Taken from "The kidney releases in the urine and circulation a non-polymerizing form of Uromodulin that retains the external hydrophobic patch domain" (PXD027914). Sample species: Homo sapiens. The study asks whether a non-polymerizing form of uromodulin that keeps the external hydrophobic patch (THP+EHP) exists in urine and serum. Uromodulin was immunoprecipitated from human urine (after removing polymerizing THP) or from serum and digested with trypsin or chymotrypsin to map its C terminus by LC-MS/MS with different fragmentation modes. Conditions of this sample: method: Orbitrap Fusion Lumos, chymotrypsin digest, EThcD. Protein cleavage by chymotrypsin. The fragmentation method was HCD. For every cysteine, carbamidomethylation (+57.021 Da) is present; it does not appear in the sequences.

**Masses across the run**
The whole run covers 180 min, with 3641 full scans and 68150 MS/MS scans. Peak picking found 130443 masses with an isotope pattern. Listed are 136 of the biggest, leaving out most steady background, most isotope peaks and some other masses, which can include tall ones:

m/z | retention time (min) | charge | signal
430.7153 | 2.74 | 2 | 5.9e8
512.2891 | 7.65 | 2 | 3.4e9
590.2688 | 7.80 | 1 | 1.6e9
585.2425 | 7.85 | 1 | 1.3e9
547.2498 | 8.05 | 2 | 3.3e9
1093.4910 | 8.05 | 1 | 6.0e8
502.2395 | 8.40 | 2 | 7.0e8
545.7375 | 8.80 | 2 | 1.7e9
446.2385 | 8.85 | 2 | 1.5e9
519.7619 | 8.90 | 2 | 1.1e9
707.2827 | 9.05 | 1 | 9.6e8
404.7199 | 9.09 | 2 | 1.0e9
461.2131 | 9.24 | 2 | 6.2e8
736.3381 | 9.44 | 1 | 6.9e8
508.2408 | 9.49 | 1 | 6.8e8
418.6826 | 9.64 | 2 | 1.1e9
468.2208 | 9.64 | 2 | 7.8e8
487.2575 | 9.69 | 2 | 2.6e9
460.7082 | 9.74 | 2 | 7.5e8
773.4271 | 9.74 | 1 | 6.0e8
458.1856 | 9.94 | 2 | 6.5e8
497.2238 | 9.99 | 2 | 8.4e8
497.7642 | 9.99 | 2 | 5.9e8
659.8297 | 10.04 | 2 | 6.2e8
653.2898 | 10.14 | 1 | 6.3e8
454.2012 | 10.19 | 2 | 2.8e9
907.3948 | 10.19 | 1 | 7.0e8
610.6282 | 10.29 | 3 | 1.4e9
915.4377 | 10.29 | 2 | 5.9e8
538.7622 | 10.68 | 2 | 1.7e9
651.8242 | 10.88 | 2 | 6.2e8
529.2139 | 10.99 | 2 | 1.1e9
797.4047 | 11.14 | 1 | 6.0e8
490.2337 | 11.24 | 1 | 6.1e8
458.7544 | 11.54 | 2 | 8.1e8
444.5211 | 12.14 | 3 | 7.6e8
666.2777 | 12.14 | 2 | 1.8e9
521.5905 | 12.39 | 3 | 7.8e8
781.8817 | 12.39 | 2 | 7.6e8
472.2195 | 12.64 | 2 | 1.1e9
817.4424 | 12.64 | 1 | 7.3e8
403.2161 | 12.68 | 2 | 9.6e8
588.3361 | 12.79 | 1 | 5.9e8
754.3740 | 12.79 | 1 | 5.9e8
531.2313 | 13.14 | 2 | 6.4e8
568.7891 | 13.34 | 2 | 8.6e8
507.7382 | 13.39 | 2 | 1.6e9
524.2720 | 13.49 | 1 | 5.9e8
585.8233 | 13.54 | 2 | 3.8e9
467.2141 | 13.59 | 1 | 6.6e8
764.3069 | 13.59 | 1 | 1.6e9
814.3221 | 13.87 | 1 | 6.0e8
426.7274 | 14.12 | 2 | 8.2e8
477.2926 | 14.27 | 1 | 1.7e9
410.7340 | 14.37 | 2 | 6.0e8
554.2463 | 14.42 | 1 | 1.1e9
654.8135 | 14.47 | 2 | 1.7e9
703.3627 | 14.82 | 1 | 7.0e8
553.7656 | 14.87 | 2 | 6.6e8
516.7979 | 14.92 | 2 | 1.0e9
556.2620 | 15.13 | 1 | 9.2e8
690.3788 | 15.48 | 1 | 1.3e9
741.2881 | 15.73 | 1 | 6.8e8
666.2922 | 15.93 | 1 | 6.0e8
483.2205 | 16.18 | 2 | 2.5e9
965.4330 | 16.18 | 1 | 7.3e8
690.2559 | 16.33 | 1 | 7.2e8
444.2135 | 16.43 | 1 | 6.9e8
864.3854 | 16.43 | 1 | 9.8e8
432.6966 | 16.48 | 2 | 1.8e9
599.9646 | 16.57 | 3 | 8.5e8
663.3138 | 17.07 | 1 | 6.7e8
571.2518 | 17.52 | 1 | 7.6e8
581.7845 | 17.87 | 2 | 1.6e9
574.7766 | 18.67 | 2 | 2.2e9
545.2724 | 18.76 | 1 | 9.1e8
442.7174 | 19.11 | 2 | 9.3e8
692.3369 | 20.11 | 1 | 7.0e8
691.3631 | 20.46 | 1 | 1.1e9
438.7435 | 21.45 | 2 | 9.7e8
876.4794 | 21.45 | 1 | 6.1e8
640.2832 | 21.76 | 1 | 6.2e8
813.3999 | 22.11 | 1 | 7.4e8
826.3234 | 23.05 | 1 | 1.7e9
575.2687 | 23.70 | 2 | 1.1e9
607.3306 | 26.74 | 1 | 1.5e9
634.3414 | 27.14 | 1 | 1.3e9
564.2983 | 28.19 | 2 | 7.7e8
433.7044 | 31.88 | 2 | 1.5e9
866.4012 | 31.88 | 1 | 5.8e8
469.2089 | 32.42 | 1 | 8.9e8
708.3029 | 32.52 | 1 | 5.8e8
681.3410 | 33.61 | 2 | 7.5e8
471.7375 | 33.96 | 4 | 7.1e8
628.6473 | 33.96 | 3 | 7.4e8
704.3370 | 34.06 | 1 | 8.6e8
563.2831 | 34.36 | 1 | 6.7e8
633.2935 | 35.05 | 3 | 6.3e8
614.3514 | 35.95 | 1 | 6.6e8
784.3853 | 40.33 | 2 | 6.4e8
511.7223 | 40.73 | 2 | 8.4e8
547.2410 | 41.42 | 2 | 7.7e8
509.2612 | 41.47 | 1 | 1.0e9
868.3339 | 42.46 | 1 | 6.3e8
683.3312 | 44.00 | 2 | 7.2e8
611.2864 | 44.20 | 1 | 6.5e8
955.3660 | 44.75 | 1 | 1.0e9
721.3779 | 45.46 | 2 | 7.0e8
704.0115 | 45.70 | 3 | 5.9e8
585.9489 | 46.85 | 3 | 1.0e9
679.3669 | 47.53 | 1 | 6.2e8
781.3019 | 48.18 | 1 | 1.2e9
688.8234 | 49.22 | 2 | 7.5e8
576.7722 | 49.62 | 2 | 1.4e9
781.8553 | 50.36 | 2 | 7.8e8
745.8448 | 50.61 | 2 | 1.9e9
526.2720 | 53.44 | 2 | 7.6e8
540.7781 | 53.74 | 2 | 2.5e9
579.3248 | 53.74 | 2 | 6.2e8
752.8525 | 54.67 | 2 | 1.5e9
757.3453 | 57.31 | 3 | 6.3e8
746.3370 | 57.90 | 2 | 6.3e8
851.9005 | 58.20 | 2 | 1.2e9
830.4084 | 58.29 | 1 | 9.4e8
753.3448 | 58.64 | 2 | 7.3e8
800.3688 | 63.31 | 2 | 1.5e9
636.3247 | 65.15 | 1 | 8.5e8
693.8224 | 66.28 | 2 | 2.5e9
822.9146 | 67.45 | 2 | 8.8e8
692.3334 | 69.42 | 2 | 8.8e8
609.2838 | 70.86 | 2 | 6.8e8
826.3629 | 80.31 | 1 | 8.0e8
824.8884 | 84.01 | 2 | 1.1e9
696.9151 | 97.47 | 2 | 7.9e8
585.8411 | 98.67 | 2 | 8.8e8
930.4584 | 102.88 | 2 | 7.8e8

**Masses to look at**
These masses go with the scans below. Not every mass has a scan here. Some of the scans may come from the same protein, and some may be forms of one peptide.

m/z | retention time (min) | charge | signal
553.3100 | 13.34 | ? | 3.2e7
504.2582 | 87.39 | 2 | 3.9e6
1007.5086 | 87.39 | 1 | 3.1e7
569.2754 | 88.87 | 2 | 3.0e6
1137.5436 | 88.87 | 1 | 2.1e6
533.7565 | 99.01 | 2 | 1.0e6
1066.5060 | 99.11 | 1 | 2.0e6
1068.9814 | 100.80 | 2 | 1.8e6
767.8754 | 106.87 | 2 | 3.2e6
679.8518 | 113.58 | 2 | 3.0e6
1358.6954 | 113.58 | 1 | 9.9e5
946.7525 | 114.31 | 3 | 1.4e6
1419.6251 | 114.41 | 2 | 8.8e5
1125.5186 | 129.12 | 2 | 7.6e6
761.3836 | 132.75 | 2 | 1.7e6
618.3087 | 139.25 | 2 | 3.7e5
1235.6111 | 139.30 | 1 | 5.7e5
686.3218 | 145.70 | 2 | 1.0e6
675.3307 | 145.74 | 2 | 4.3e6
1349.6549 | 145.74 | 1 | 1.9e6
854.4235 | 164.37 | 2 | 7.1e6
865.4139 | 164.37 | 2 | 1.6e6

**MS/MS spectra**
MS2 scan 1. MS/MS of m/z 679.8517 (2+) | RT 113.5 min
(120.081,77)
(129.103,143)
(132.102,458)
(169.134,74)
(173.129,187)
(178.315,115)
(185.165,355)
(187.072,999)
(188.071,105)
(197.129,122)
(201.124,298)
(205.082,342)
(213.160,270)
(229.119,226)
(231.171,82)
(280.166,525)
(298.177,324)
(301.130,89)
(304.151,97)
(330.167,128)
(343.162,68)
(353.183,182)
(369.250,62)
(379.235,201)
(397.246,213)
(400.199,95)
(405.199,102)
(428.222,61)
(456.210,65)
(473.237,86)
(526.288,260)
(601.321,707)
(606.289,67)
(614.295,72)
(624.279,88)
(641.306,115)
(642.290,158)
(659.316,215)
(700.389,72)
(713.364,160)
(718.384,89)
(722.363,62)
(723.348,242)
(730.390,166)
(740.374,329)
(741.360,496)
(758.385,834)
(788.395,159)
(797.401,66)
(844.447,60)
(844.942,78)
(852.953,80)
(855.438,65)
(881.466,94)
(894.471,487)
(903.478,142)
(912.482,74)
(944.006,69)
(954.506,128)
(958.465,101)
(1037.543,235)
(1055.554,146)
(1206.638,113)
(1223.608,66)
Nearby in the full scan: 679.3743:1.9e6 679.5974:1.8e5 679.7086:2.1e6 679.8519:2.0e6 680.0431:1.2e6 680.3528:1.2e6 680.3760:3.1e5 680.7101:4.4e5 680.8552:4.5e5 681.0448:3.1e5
First choice: TGSLNWVPVTVEG
How sure: 99%
Annotation: int(VP-CO) = 169.134; int(SL-CO) = 173.129; y2-H2O = 187.072; int(VP) = 197.129; int(SL) = 201.124; y2 = 205.082; int(VE) = 229.119; int(PVT-H2O) = 280.166; int(PVT) = 298.177; int(NW) = 301.130; y3 = 304.151; int(TVE) = 330.167; int(VPVT) = 397.246; int(NWV) = 400.199; y4 = 405.199; b5-NH3 = 456.210; b5 = 473.237; int(PVTVE) = 526.288; y6 = 601.321; b6-H2O = 641.306; b6-NH3 = 642.290; b6 = 659.316; y7 = 700.389; a7 = 730.390; b7-H2O = 740.374; b7-NH3 = 741.360; b7 = 758.385; b8 = 855.438; b9 = 954.506; b10-H2O = 1037.543; b10 = 1055.554

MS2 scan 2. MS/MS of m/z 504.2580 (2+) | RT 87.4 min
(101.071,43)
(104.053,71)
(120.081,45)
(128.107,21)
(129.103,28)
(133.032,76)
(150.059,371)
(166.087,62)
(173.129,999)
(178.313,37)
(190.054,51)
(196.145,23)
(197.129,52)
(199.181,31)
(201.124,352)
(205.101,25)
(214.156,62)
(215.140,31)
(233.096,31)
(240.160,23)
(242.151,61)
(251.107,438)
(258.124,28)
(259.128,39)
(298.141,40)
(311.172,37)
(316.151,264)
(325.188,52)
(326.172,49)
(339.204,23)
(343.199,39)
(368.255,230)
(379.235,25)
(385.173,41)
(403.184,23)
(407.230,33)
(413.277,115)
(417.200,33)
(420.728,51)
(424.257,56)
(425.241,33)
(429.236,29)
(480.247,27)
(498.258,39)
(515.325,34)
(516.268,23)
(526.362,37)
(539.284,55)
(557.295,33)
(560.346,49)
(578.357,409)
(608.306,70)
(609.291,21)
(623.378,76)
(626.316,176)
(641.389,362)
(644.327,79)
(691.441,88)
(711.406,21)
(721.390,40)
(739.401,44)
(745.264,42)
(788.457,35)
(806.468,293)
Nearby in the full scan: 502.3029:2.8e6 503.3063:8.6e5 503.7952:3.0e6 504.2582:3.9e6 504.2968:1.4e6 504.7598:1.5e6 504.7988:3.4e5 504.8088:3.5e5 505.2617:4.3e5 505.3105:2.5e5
First choice: QITVDSITM
How sure: 99%
Annotation: a1 = 101.071; immonium M = 104.053; y1 = 150.059; a2 = 214.156; y2-H2O = 233.096; b2 = 242.151; y2 = 251.107; int(TVD-H2O) = 298.141; int(TVD) = 316.151; b3-H2O = 325.188; b3-NH3 = 326.172; b3 = 343.199; int(TVDS) = 403.184; int(DSIT) = 417.200; b4-H2O = 424.257; b4-NH3 = 425.241; int(ITVD) = 429.236; b5-H2O = 539.284; b5 = 557.295; b6-H2O = 626.316; b6 = 644.327; b7-H2O = 739.401

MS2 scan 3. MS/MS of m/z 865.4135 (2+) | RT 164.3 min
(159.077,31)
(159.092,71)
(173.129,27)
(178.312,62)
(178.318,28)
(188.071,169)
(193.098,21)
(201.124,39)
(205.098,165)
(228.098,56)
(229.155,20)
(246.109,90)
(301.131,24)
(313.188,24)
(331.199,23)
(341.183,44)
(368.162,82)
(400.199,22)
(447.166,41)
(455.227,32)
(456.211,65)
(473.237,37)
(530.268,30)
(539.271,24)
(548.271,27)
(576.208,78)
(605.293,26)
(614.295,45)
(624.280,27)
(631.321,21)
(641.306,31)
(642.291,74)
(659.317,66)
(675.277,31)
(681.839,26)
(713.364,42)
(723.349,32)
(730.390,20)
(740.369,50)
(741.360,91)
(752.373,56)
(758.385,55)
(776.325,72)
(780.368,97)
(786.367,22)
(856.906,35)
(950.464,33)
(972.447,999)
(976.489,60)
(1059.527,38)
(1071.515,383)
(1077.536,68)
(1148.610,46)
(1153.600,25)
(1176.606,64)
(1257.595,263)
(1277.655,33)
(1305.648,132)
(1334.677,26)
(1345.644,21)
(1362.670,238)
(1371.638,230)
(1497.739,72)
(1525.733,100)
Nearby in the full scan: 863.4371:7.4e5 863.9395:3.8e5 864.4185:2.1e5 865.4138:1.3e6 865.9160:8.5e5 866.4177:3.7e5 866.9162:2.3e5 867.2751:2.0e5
Relative to scan 1, this peptide measures about 371.12 Da heavier. Shared peaks include that scan's b5, b6 and b7. Shifted by that mass: scan 1's y2 to 576.208 (y4 here), y3 to 675.277 (y5 here), y4 to 776.325 (y6 here), y6 to 972.447 (y8 here), y7 to 1071.515 (y9 here).
First choice: TGSLNWVPVTVEGYW + a sodium ion in place of a proton (+21.982 Da) (site open)
How sure: 90%
Annotation: b2 = 159.077; immonium W = 159.092; int(SL-CO) = 173.129; int(SL) = 201.124; y1 = 205.098; b3-H2O = 228.098; b3 = 246.109; int(NW) = 301.131; b4-H2O = 341.183; y2 = 368.162; int(NWV) = 400.199; b5-H2O = 455.227; b5-NH3 = 456.211; b5 = 473.237; int(PVTVE[Cation:Na]) = 548.271; y4 = 576.208; int(PVTVE[Cation:Na]G) = 605.293; a6 = 631.321; b6-H2O = 641.306; b6-NH3 = 642.291; b6 = 659.317; y5 = 675.277; a7 = 730.390; b7-H2O = 740.369; b7-NH3 = 741.360; b7 = 758.385; y6 = 776.325; parent-NH3 2+ = 856.906; y8 = 972.447; y9 = 1071.515; y10 = 1257.595; a12 = 1277.655; b12 = 1305.648; a13 = 1334.677; b13-NH3 = 1345.644; b13 = 1362.670; y11 = 1371.638; a14 = 1497.739; b14 = 1525.733

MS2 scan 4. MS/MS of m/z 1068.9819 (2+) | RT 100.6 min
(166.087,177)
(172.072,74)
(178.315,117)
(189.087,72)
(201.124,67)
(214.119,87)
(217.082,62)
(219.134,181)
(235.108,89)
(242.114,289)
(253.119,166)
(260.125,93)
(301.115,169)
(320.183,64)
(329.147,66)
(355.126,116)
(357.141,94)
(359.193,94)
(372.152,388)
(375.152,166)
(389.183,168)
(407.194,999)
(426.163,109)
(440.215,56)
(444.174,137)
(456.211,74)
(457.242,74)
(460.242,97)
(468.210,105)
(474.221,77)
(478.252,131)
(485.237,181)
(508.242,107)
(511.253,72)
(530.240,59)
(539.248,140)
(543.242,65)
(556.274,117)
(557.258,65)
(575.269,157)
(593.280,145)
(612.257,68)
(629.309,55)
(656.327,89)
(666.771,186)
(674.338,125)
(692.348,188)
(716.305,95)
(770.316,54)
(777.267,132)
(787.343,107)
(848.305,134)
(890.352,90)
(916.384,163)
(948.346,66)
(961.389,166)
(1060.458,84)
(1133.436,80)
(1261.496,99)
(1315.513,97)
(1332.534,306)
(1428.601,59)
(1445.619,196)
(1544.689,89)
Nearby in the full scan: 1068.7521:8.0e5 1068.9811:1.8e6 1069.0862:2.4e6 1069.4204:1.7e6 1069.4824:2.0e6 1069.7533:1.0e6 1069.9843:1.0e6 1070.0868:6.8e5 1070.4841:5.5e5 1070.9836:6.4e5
First choice: NGEAIACAEGCQAIVDTGTSL
How sure: 99%
Annotation: b2 = 172.072; int(TS) = 189.087; y2-H2O = 201.124; int(DT) = 217.082; y2 = 219.134; int(TGT-H2O) = 242.114; int(TGT) = 260.125; b3 = 301.115; y3 = 320.183; b4-NH3 = 355.126; y4-H2O = 359.193; b4 = 372.152; int(DTGT) = 375.152; a5 = 457.242; y5-H2O = 460.242; b5-NH3 = 468.210; y5 = 478.252; b5 = 485.237; b6-NH3 = 539.248; b6 = 556.274; y6-H2O = 575.269; y6 = 593.280; y7-H2O = 674.338; y7 = 692.348; b7 = 716.305; b8-NH3 = 770.316; b8 = 787.343; b9 = 916.384; b11 = 1133.436; b12 = 1261.496; b13-NH3 = 1315.513; b13 = 1332.534; b14-NH3 = 1428.601; b14 = 1445.619; b15 = 1544.689

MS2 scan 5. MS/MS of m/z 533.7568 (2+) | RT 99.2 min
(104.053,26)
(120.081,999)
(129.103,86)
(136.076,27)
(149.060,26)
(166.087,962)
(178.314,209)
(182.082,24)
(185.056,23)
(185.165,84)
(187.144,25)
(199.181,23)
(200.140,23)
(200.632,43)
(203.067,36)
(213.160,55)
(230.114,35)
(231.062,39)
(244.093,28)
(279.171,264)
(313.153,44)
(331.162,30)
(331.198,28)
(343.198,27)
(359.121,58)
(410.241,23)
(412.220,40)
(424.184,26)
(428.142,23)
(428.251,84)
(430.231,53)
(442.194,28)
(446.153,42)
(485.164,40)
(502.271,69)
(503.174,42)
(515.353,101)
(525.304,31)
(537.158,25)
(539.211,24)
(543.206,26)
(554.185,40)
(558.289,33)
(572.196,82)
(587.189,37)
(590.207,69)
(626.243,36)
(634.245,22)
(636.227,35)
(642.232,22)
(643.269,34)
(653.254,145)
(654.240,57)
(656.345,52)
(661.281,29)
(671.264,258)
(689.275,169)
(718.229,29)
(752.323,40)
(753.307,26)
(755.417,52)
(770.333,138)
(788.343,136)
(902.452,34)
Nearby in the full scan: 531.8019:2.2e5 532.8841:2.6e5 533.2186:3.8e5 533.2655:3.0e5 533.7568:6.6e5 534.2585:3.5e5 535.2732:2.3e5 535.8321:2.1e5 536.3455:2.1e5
First choice: DDQSGSVVIF
How sure: 99%
Annotation: immonium F = 120.081; y1 = 166.087; int(VI-CO) = 185.165; a2 = 203.067; int(VI) = 213.160; b2 = 231.062; int(DQ) = 244.093; y2 = 279.171; int(SGSV) = 331.162; int(GSVV) = 343.198; b3 = 359.121; b4-H2O = 428.142; b4 = 446.153; b5-H2O = 485.164; b5 = 503.174; b6-H2O = 572.196; b6 = 590.207; a7 = 661.281; b7-H2O = 671.264; b7 = 689.275; b8-H2O = 770.333; b8 = 788.343

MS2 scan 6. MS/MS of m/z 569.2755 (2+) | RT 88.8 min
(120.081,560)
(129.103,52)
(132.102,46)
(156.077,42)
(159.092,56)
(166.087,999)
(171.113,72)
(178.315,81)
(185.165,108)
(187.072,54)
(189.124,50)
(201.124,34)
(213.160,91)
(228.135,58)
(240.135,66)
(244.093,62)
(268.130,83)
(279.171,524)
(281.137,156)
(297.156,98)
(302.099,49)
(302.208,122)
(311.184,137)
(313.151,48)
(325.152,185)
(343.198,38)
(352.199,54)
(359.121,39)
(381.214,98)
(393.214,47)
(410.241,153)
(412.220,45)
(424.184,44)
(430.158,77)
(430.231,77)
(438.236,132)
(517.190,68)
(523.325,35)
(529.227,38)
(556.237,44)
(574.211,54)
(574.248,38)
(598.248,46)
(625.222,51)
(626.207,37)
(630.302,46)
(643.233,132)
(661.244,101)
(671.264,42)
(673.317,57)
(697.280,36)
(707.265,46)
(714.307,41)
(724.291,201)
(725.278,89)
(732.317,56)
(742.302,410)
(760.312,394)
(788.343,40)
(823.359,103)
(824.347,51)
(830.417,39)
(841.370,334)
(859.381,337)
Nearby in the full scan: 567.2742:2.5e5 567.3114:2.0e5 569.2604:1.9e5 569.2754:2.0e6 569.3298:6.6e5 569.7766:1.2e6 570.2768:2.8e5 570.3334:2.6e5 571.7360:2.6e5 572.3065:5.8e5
Against scan 5, the neutral mass is about 71.04 Da heavier. Recurring here: that scan's y1 and y2. Shifted by that mass: that scan's b2 to 302.099 (b3 here), b3 to 430.158 (b4 here), b4 to 517.190 (b5 here), b5 to 574.211 (b6 here), b6 to 661.244 (b7 here).
First choice: ADDQSGSVVIF
How sure: 99%
Annotation: immonium F = 120.081; y1 = 166.087; int(VI-CO) = 185.165; b2 = 187.072; int(VI) = 213.160; int(DQ) = 244.093; y2 = 279.171; b3 = 302.099; int(GSVV) = 343.198; int(DDQ) = 359.121; b4 = 430.158; b5 = 517.190; b6 = 574.211; b7-H2O = 643.233; b7 = 661.244; a8 = 732.317; b8-H2O = 742.302; b8 = 760.312; b9-H2O = 841.370; b9 = 859.381

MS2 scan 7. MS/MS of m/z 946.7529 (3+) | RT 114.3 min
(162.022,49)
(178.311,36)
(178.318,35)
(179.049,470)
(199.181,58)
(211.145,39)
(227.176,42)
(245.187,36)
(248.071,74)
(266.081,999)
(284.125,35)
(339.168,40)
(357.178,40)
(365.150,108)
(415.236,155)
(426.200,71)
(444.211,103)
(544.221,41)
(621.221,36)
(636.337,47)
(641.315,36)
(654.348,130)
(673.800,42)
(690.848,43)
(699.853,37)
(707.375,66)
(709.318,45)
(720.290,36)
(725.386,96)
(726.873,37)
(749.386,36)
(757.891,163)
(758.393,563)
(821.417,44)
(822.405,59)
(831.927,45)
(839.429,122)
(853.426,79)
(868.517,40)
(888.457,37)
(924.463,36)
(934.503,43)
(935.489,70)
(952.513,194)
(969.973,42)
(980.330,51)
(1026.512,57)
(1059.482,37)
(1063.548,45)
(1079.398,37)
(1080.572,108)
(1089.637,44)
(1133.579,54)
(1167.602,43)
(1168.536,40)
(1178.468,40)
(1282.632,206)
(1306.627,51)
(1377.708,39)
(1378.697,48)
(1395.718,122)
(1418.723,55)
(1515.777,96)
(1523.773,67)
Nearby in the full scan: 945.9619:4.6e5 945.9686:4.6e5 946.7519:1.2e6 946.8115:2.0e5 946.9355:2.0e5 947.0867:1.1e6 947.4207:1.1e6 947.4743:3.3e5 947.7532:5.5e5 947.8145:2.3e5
First choice: TGPTSPIANIQSDIGASENSDGDM[Oxidation]VVSC
How sure: 99%
Annotation: y1 = 179.049; int(PI) = 211.145; y2-H2O = 248.071; y2 = 266.081; b4-H2O = 339.168; b4 = 357.178; y3 = 365.150; b5-H2O = 426.200; b5 = 444.211; b7-H2O = 636.337; b7 = 654.348; b8-H2O = 707.375; b8 = 725.386; b9-H2O = 821.417; b9-NH3 = 822.405; b9 = 839.429; b10-H2O = 934.503; b10-NH3 = 935.489; b10 = 952.513; b11-NH3 = 1063.548; b11 = 1080.572; b12 = 1167.602; b13 = 1282.632; b14-H2O = 1377.708; b14-NH3 = 1378.697; b14 = 1395.718; b16 = 1523.773

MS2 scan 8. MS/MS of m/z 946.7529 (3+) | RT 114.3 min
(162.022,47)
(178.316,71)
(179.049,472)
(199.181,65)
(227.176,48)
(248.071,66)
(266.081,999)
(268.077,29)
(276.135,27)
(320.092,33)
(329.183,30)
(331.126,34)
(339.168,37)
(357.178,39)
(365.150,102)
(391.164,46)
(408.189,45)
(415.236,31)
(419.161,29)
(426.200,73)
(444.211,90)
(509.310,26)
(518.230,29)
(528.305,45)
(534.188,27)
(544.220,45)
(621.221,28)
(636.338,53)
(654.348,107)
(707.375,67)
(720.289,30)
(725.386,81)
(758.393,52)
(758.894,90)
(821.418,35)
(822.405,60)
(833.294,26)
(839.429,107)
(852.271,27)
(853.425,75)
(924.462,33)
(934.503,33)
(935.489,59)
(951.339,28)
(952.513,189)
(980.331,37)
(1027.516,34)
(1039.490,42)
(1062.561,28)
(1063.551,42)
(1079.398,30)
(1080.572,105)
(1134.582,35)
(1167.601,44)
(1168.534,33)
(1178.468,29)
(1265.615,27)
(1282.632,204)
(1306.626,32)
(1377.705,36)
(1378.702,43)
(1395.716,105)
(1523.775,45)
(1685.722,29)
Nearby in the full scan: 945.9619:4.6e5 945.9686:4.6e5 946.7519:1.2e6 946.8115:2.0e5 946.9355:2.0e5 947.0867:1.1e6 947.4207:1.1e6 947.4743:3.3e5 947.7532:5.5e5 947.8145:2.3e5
Same precursor as scan 7 and at about the same time. Shared peaks include that scan's b11, b12, b13, b14, b16, y1, y2 and y3.
First choice: TGPTSPIANIQSDIGASENSDGDM[Oxidation]VVSC
How sure: 99%
Annotation: y1 = 179.049; y2-H2O = 248.071; y2 = 266.081; int(GDM[Oxidation]) = 320.092; a4 = 329.183; int(QSD) = 331.126; b4-H2O = 339.168; b4 = 357.178; y3 = 365.150; int(GDM[Oxidation]V) = 419.161; b5-H2O = 426.200; b5 = 444.211; int(PIANI) = 509.310; b7-H2O = 636.338; b7 = 654.348; b8-H2O = 707.375; b8 = 725.386; b9-H2O = 821.418; b9-NH3 = 822.405; b9 = 839.429; b10-H2O = 934.503; b10-NH3 = 935.489; b10 = 952.513; b11-H2O = 1062.561; b11-NH3 = 1063.551; b11 = 1080.572; b12 = 1167.601; b13-NH3 = 1265.615; b13 = 1282.632; b14-H2O = 1377.705; b14-NH3 = 1378.702; b14 = 1395.716; b16 = 1523.775

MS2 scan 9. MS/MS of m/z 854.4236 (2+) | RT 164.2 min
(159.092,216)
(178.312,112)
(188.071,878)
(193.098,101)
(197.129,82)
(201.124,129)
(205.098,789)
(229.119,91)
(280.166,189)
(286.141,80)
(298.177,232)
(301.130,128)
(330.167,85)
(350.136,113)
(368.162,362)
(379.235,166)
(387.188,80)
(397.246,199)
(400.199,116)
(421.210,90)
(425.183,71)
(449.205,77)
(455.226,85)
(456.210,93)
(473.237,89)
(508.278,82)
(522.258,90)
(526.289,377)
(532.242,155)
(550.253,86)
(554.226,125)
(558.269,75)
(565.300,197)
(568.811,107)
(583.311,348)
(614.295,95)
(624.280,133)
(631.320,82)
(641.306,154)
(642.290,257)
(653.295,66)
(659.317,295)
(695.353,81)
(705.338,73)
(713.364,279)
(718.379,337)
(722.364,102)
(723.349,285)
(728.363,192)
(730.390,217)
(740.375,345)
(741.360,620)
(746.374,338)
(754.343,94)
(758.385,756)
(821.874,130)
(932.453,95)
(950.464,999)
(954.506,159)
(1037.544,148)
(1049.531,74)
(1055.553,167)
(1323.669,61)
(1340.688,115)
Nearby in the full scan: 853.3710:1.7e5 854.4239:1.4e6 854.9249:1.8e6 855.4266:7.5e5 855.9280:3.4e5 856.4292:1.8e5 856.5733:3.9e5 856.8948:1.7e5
Compared with scan 3, this peptide measures about 21.98 Da lighter. Shared peaks include scan 3's b5, b6, b7, y1 and y2. Moved by the same mass: scan 3's b13 to 1340.688, y4 to 554.226, y5 to 653.295, y6 to 754.343, y8 to 950.464.
First choice: TGSLNWVPVTVEGYW
How sure: 99%
Annotation: immonium W = 159.092; int(VP) = 197.129; int(SL) = 201.124; y1 = 205.098; int(VE) = 229.119; int(PVT-H2O) = 280.166; int(VEG) = 286.141; int(PVT) = 298.177; int(NW) = 301.130; int(TVE) = 330.167; int(EGY) = 350.136; y2 = 368.162; int(TVEG) = 387.188; int(VPVT) = 397.246; int(NWV) = 400.199; y3 = 425.183; int(VEGY) = 449.205; b5-H2O = 455.226; b5-NH3 = 456.210; b5 = 473.237; int(PVTVE) = 526.289; y4 = 554.226; int(PVTVEG) = 583.311; a6 = 631.320; b6-H2O = 641.306; b6-NH3 = 642.290; y5 = 653.295; b6 = 659.317; a7 = 730.390; b7-H2O = 740.375; b7-NH3 = 741.360; y6 = 754.343; b7 = 758.385; y8-H2O = 932.453; y8 = 950.464; b9 = 954.506; b10-H2O = 1037.544; y9 = 1049.531; b10 = 1055.553; b13-NH3 = 1323.669; b13 = 1340.688

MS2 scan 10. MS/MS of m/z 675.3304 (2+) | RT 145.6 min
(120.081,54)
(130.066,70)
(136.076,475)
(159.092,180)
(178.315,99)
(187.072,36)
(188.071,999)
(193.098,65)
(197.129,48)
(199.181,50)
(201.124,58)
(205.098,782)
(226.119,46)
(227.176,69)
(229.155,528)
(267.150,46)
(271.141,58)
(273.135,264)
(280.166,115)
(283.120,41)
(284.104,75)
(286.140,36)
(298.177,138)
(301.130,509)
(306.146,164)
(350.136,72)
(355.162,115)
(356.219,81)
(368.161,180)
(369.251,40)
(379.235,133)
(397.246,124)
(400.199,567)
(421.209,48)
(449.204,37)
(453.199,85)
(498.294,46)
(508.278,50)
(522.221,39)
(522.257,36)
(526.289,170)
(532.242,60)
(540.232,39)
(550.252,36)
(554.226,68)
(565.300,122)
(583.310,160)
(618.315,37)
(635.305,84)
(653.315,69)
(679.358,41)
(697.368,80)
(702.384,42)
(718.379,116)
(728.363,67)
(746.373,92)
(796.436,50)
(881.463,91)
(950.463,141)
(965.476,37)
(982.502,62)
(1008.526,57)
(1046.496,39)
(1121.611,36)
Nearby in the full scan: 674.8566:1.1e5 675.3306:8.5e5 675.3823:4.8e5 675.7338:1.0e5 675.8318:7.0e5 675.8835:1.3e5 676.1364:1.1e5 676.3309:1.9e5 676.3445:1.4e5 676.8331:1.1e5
Against scan 9, the neutral mass is about 358.19 Da lighter. The peaks in common include scan 9's y1, y2, y4 and y8. Moved by the same mass: scan 9's b6 to 301.130 (b2 here), b7 to 400.199 (b3 here), b10 to 697.368 (b6 here), b13 to 982.502 (b9 here).
First choice: NWVPVTVEGYW
How sure: 99%
Annotation: immonium Y = 136.076; immonium W = 159.092; int(EG) = 187.072; int(VP) = 197.129; int(VT) = 201.124; y1 = 205.098; a2 = 273.135; int(PVT-H2O) = 280.166; b2-H2O = 283.120; b2-NH3 = 284.104; int(VEG) = 286.140; int(PVT) = 298.177; b2 = 301.130; int(EGY) = 350.136; y2 = 368.161; int(VPVT) = 397.246; b3 = 400.199; int(VEGY) = 449.204; int(PVTVE) = 526.289; y4 = 554.226; int(PVTVEG) = 583.310; b6-H2O = 679.358; b6 = 697.368; b7 = 796.436; y8 = 950.463; b9-NH3 = 965.476; b9 = 982.502

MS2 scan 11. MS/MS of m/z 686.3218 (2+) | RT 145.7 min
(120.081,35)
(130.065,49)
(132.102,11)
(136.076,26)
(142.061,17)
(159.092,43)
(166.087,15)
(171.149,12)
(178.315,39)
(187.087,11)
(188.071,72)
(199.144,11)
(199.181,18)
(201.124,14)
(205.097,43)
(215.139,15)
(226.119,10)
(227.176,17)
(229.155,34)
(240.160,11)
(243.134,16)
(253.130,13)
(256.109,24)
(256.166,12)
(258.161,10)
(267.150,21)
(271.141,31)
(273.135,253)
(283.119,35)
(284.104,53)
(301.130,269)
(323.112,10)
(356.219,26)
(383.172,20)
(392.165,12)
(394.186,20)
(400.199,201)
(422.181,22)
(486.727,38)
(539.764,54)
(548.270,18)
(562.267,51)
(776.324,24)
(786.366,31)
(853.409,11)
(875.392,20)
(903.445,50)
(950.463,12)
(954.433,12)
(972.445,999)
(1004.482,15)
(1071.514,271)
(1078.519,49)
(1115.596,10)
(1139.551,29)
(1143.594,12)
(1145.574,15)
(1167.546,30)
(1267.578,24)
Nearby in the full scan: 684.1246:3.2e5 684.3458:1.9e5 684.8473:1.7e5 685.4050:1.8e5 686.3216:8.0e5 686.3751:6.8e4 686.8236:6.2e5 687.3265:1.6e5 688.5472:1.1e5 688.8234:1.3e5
Against scan 10, this peptide measures about 21.98 Da heavier. The peaks in common include scan 10's b2, b3 and y1. Shifted by that mass: scan 10's b9 to 1004.482, y8 to 972.445.
First choice: NWVPVTVEGYW, carrying a sodium ion in place of a proton (+21.982 Da) at an undetermined site
How sure: 90%
Annotation: immonium Y = 136.076; immonium W = 159.092; y1-H2O = 187.087; int(VT) = 201.124; y1 = 205.097; a2 = 273.135; b2-H2O = 283.119; b2-NH3 = 284.104; b2 = 301.130; b3-NH3 = 383.172; b3 = 400.199; int(PVTVE[Cation:Na]) = 548.270; y6 = 776.324; y7 = 875.392; y8-H2O = 954.433; y8 = 972.445; b9 = 1004.482; y9 = 1071.514; a10 = 1139.551; b10 = 1167.546

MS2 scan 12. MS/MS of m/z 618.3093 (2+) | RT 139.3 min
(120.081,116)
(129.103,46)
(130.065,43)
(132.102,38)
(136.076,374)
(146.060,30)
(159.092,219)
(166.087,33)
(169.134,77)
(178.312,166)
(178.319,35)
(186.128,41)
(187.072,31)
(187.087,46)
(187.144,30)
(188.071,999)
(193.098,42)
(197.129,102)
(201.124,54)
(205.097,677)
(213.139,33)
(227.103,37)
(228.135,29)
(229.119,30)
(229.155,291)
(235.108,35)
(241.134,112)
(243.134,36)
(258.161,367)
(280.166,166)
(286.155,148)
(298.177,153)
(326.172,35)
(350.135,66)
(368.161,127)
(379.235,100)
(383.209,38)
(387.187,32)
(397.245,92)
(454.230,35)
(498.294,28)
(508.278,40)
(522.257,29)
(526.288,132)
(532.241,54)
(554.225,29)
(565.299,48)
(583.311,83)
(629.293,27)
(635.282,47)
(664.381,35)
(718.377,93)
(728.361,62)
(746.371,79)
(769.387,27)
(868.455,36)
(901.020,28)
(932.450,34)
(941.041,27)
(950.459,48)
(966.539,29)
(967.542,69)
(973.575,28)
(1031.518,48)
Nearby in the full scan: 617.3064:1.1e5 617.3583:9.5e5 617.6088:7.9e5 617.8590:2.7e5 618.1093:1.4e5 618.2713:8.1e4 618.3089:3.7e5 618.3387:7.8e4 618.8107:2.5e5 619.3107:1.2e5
Relative to scan 10, this peptide measures about 114.04 Da lighter. Recurring here: scan 10's y1, y2, y4 and y8. Shifted by that mass: scan 10's b3 to 286.155 (b2 here), b9 to 868.455 (b8 here).
First choice: WVPVTVEGYW
How sure: 99%
Annotation: immonium Y = 136.076; immonium W = 159.092; y1-H2O = 187.087; y1 = 205.097; a2 = 258.161; int(PVT-H2O) = 280.166; b2 = 286.155; int(PVT) = 298.177; int(EGY) = 350.135; y2 = 368.161; b3 = 383.209; int(TVEG) = 387.187; int(VPVT) = 397.245; int(PVTVE) = 526.288; y4 = 554.225; int(PVTVEG) = 583.311; y5-H2O = 635.282; b6-H2O = 664.381; b8 = 868.455; y8-H2O = 932.450; y8 = 950.459; b9 = 1031.518

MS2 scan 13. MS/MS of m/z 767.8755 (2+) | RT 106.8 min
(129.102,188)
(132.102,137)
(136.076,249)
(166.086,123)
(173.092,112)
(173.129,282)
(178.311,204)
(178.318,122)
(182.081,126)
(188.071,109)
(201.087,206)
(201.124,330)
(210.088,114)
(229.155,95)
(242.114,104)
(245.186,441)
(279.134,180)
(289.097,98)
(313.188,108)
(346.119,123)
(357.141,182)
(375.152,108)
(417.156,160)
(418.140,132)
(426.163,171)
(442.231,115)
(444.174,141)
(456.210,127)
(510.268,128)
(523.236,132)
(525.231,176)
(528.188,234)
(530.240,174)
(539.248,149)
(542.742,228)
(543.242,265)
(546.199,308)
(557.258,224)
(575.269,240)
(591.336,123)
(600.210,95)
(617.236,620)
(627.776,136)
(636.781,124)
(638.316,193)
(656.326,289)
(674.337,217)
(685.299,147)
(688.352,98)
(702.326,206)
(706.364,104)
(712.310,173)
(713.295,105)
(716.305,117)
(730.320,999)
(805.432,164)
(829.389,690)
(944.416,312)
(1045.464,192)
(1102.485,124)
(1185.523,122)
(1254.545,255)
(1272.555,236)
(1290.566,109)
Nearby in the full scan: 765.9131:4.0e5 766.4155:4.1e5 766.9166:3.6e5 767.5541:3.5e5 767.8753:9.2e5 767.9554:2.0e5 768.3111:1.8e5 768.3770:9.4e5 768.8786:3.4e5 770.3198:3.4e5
First choice: AEGCQAIVDTGTSLL
How sure: 99%
Annotation: y1 = 132.102; a2 = 173.092; int(SL-CO) = 173.129; b2 = 201.087; int(SL) = 201.124; y2 = 245.186; int(CQ) = 289.097; int(QAI) = 313.188; int(GCQ) = 346.119; int(DTGT) = 375.152; int(GCQA) = 417.156; b4 = 418.140; b5-H2O = 528.188; b5 = 546.199; y6 = 591.336; b6-NH3 = 600.210; b6 = 617.236; y7-H2O = 688.352; a7 = 702.326; y7 = 706.364; b7-H2O = 712.310; b7-NH3 = 713.295; b7 = 730.320; y8 = 805.432; b8 = 829.389; b9 = 944.416; b10 = 1045.464; b11 = 1102.485; b12-H2O = 1185.523; b13-H2O = 1272.555; b13 = 1290.566

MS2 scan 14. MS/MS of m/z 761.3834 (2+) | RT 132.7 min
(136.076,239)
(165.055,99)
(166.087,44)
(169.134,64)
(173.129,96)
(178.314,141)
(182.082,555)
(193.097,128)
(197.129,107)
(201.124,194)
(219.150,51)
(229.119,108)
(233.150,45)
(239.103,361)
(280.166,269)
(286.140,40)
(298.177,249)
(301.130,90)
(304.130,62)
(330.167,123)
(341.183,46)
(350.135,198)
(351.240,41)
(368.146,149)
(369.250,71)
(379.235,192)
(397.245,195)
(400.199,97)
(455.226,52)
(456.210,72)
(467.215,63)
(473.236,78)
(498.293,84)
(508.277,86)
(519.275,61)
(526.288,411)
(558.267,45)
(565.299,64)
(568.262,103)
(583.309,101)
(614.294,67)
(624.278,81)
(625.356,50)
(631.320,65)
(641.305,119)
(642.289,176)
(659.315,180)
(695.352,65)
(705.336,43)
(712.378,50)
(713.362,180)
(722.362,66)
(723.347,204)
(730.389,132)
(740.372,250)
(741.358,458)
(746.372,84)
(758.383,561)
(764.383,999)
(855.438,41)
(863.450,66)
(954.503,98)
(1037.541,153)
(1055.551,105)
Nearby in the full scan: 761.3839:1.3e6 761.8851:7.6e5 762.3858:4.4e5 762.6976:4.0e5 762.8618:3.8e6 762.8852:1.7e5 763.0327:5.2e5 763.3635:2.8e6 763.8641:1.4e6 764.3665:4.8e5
Against scan 1, this peptide measures about 163.06 Da heavier. Shared peaks include that scan's b5, b6, b7, b8, b9 and b10. Shifted by that mass: that scan's y2 to 368.146 (y3 here), y3 to 467.215 (y4 here), y4 to 568.262 (y5 here), y6 to 764.383 (y7 here), y7 to 863.450 (y8 here).
First choice: TGSLNWVPVTVEGY
How sure: 99%
Annotation: immonium Y = 136.076; int(VP-CO) = 169.134; int(SL-CO) = 173.129; y1 = 182.082; int(VP) = 197.129; int(SL) = 201.124; int(VE) = 229.119; y2 = 239.103; int(PVT-H2O) = 280.166; int(VEG) = 286.140; int(PVT) = 298.177; int(NW) = 301.130; int(TVE) = 330.167; b4-H2O = 341.183; y3-H2O = 350.135; y3 = 368.146; int(VPVT) = 397.245; int(NWV) = 400.199; b5-H2O = 455.226; b5-NH3 = 456.210; y4 = 467.215; b5 = 473.236; int(PVTVE) = 526.288; y5 = 568.262; int(PVTVEG) = 583.309; a6 = 631.320; b6-H2O = 641.305; b6-NH3 = 642.289; b6 = 659.315; a7 = 730.389; b7-H2O = 740.372; b7-NH3 = 741.358; y7-H2O = 746.372; b7 = 758.383; y7 = 764.383; b8 = 855.438; y8 = 863.450; b9 = 954.503; b10-H2O = 1037.541; b10 = 1055.551

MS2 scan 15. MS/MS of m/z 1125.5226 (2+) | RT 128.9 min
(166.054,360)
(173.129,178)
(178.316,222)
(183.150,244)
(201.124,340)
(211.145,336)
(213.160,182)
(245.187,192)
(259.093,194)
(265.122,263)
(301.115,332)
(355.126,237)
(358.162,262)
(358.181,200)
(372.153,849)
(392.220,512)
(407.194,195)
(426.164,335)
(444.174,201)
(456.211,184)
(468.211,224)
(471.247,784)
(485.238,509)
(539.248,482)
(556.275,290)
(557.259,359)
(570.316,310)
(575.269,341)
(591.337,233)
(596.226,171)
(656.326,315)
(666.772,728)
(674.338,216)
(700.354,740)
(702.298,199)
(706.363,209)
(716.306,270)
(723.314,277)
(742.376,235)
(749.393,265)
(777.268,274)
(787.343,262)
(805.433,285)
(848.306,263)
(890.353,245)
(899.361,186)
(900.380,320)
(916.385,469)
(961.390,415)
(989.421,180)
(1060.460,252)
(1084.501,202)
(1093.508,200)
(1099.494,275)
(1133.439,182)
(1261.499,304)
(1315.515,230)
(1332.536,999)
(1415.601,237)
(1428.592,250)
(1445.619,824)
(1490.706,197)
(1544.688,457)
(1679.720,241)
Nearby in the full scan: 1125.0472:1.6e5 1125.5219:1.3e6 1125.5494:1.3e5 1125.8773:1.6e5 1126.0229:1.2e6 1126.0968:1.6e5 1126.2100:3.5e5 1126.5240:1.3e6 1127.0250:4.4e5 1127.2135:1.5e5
Against scan 4, the neutral mass is about 113.08 Da heavier. Shared peaks include that scan's b7, b8, b9, b11, b12, b13, b14 and b15. Shifted by that mass: scan 4's y5 to 591.337 (y6 here), y6 to 706.363 (y7 here), y7 to 805.433 (y8 here).
First choice: NGEAIACAEGCQAIVDTGTSLL
How sure: 99%
Annotation: y2 = 245.187; b3 = 301.115; b4-NH3 = 355.126; b4 = 372.153; b5-NH3 = 468.211; b5 = 485.238; b6-NH3 = 539.248; b6 = 556.275; y6 = 591.337; y7 = 706.363; b7 = 716.306; b8 = 787.343; y8 = 805.433; b9-NH3 = 899.361; b9 = 916.385; b11 = 1133.439; b12 = 1261.499; b13-NH3 = 1315.515; b13 = 1332.536; b14-NH3 = 1428.592; b14 = 1445.619; b15 = 1544.688

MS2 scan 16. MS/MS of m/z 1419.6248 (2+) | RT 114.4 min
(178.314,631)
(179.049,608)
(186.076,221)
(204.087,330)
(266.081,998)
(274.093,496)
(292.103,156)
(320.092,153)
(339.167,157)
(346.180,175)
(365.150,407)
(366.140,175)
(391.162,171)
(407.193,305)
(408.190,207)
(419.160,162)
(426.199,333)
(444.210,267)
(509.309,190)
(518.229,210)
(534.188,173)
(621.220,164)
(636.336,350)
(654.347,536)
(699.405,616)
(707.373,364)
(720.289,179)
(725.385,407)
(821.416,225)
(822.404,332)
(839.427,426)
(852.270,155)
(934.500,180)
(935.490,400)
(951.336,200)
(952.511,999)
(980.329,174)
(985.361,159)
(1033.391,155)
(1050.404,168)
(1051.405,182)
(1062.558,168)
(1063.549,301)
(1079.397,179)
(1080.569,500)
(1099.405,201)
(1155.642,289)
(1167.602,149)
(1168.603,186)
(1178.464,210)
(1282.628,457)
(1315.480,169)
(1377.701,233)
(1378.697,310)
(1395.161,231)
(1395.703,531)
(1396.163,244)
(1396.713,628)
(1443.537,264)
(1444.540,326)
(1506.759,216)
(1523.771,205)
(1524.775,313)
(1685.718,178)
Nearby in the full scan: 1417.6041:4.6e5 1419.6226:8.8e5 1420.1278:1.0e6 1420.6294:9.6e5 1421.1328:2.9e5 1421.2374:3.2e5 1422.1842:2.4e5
Same neutral mass as scan 7, in a different charge state and at about the same time. The peaks in common include scan 7's b11, b12, b13, b14, b16, y1, y2 and y3.
First choice: TGPTSPIANIQSDIGASENSDGDM[Oxidation]VVSC
How sure: 99%
Annotation: y1 = 179.049; y2 = 266.081; int(GDM[Oxidation]) = 320.092; b4-H2O = 339.167; int(M[Oxidation]VV) = 346.180; y3 = 365.150; int(GDM[Oxidation]V) = 419.160; b5-H2O = 426.199; b5 = 444.210; int(PIANI) = 509.309; b7-H2O = 636.336; b7 = 654.347; b8-H2O = 707.373; b8 = 725.385; b9-H2O = 821.416; b9-NH3 = 822.404; b9 = 839.427; b10-H2O = 934.500; b10-NH3 = 935.490; b10 = 952.511; y9 = 985.361; b11-H2O = 1062.558; b11-NH3 = 1063.549; b11 = 1080.569; y10 = 1099.405; b12 = 1167.602; b12 M+1 = 1168.603; b13 = 1282.628; y12 = 1315.480; b14-H2O = 1377.701; b14-NH3 = 1378.697; b14 = 1395.703; b14 M+1 = 1396.713; y14 = 1443.537; y14 M+1 = 1444.540; b16 = 1523.771; b16 M+1 = 1524.775

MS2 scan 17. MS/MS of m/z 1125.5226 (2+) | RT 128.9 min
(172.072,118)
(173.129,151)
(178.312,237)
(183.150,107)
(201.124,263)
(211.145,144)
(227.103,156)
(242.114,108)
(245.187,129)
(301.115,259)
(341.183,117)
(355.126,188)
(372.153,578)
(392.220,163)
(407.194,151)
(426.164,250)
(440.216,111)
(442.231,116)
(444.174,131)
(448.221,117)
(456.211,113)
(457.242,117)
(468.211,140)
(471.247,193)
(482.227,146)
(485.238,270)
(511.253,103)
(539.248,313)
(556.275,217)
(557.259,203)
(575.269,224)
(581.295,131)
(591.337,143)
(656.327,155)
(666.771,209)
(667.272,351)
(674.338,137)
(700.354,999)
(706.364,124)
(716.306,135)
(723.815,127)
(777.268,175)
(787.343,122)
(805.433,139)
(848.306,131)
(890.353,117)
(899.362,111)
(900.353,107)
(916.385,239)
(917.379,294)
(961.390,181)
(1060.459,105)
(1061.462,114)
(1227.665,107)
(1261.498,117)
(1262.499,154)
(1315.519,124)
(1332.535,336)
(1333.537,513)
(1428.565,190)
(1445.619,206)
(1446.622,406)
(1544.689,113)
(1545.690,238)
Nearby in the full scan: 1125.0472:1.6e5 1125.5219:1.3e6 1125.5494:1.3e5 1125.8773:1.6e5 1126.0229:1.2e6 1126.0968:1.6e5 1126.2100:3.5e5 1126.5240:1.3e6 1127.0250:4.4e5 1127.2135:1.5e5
The same precursor as scan 15 and at about the same time. Recurring here: that scan's b12, b13, b14, b15, y2, y6, y7 and y8.
First choice: NGEAIACAEGCQAIVDTGTSLL
How sure: 99%
Annotation: b2 = 172.072; y2 = 245.187; b3 = 301.115; b4-NH3 = 355.126; b4 = 372.153; a5 = 457.242; b5-NH3 = 468.211; b5 = 485.238; b6-NH3 = 539.248; b6 = 556.275; y6 = 591.337; y7 = 706.364; b7 = 716.306; b8 = 787.343; y8 = 805.433; b9-NH3 = 899.362; b9 = 916.385; b12 = 1261.498; b12 M+1 = 1262.499; b13-NH3 = 1315.519; b13 = 1332.535; b13 M+1 = 1333.537; b14 = 1445.619; b15 = 1544.689

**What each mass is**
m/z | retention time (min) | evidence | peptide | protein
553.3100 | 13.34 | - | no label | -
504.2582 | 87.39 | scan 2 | QITVDSITM | PGA4 (or a close relative)
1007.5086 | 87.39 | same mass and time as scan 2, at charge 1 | QITVDSITM | PGA4 (or a close relative)
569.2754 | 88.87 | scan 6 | ADDQSGSVVIF | PGA4 (or a close relative)
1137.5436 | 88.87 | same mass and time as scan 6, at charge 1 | ADDQSGSVVIF | PGA4 (or a close relative)
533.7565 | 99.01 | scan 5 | DDQSGSVVIF | PGA4 (or a close relative)
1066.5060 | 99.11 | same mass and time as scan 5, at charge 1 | DDQSGSVVIF | PGA4 (or a close relative)
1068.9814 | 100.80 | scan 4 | NGEAIACAEGCQAIVDTGTSL | PGA4 (or a close relative)
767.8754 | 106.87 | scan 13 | AEGCQAIVDTGTSLL | PGA4 (or a close relative)
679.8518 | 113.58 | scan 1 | TGSLNWVPVTVEG | PGA4 (or a close relative)
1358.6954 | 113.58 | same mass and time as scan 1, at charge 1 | TGSLNWVPVTVEG | PGA4 (or a close relative)
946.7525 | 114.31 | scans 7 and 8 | TGPTSPIANIQSDIGASENSDGDM[Oxidation]VVSC | PGA4 (or a close relative)
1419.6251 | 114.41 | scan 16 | TGPTSPIANIQSDIGASENSDGDM[Oxidation]VVSC | PGA4 (or a close relative)
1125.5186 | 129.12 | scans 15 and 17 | NGEAIACAEGCQAIVDTGTSLL | PGA4 (or a close relative)
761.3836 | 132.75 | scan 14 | TGSLNWVPVTVEGY | PGA4 (or a close relative)
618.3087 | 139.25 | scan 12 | WVPVTVEGYW | PGA4 (or a close relative)
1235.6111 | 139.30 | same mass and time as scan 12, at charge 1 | WVPVTVEGYW | PGA4 (or a close relative)
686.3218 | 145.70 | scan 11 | NWVPVTVEGYW + a sodium ion in place of a proton (+21.982 Da) (site open) | PGA4 (or a close relative)
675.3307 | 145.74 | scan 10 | NWVPVTVEGYW | PGA4 (or a close relative)
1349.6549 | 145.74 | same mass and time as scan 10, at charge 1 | NWVPVTVEGYW | PGA4 (or a close relative)
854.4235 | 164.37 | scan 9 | TGSLNWVPVTVEGYW | PGA4 (or a close relative)
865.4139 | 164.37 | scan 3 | TGSLNWVPVTVEGYW with a sodium ion in place of a proton (+21.982 Da); the site is not settled | PGA4 (or a close relative)

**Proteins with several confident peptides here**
- Scans 1, 2, 3, 4, 5, 6, 7, 8, 9, 10, 11, 12, 13, 14, 15, 16 and 17: 12 peptides of Pepsin A-4 (PGA4, P0DJD7). These scans cover residues 219-229 and 238-311 of its 388 residues. Each could also come from a close relative.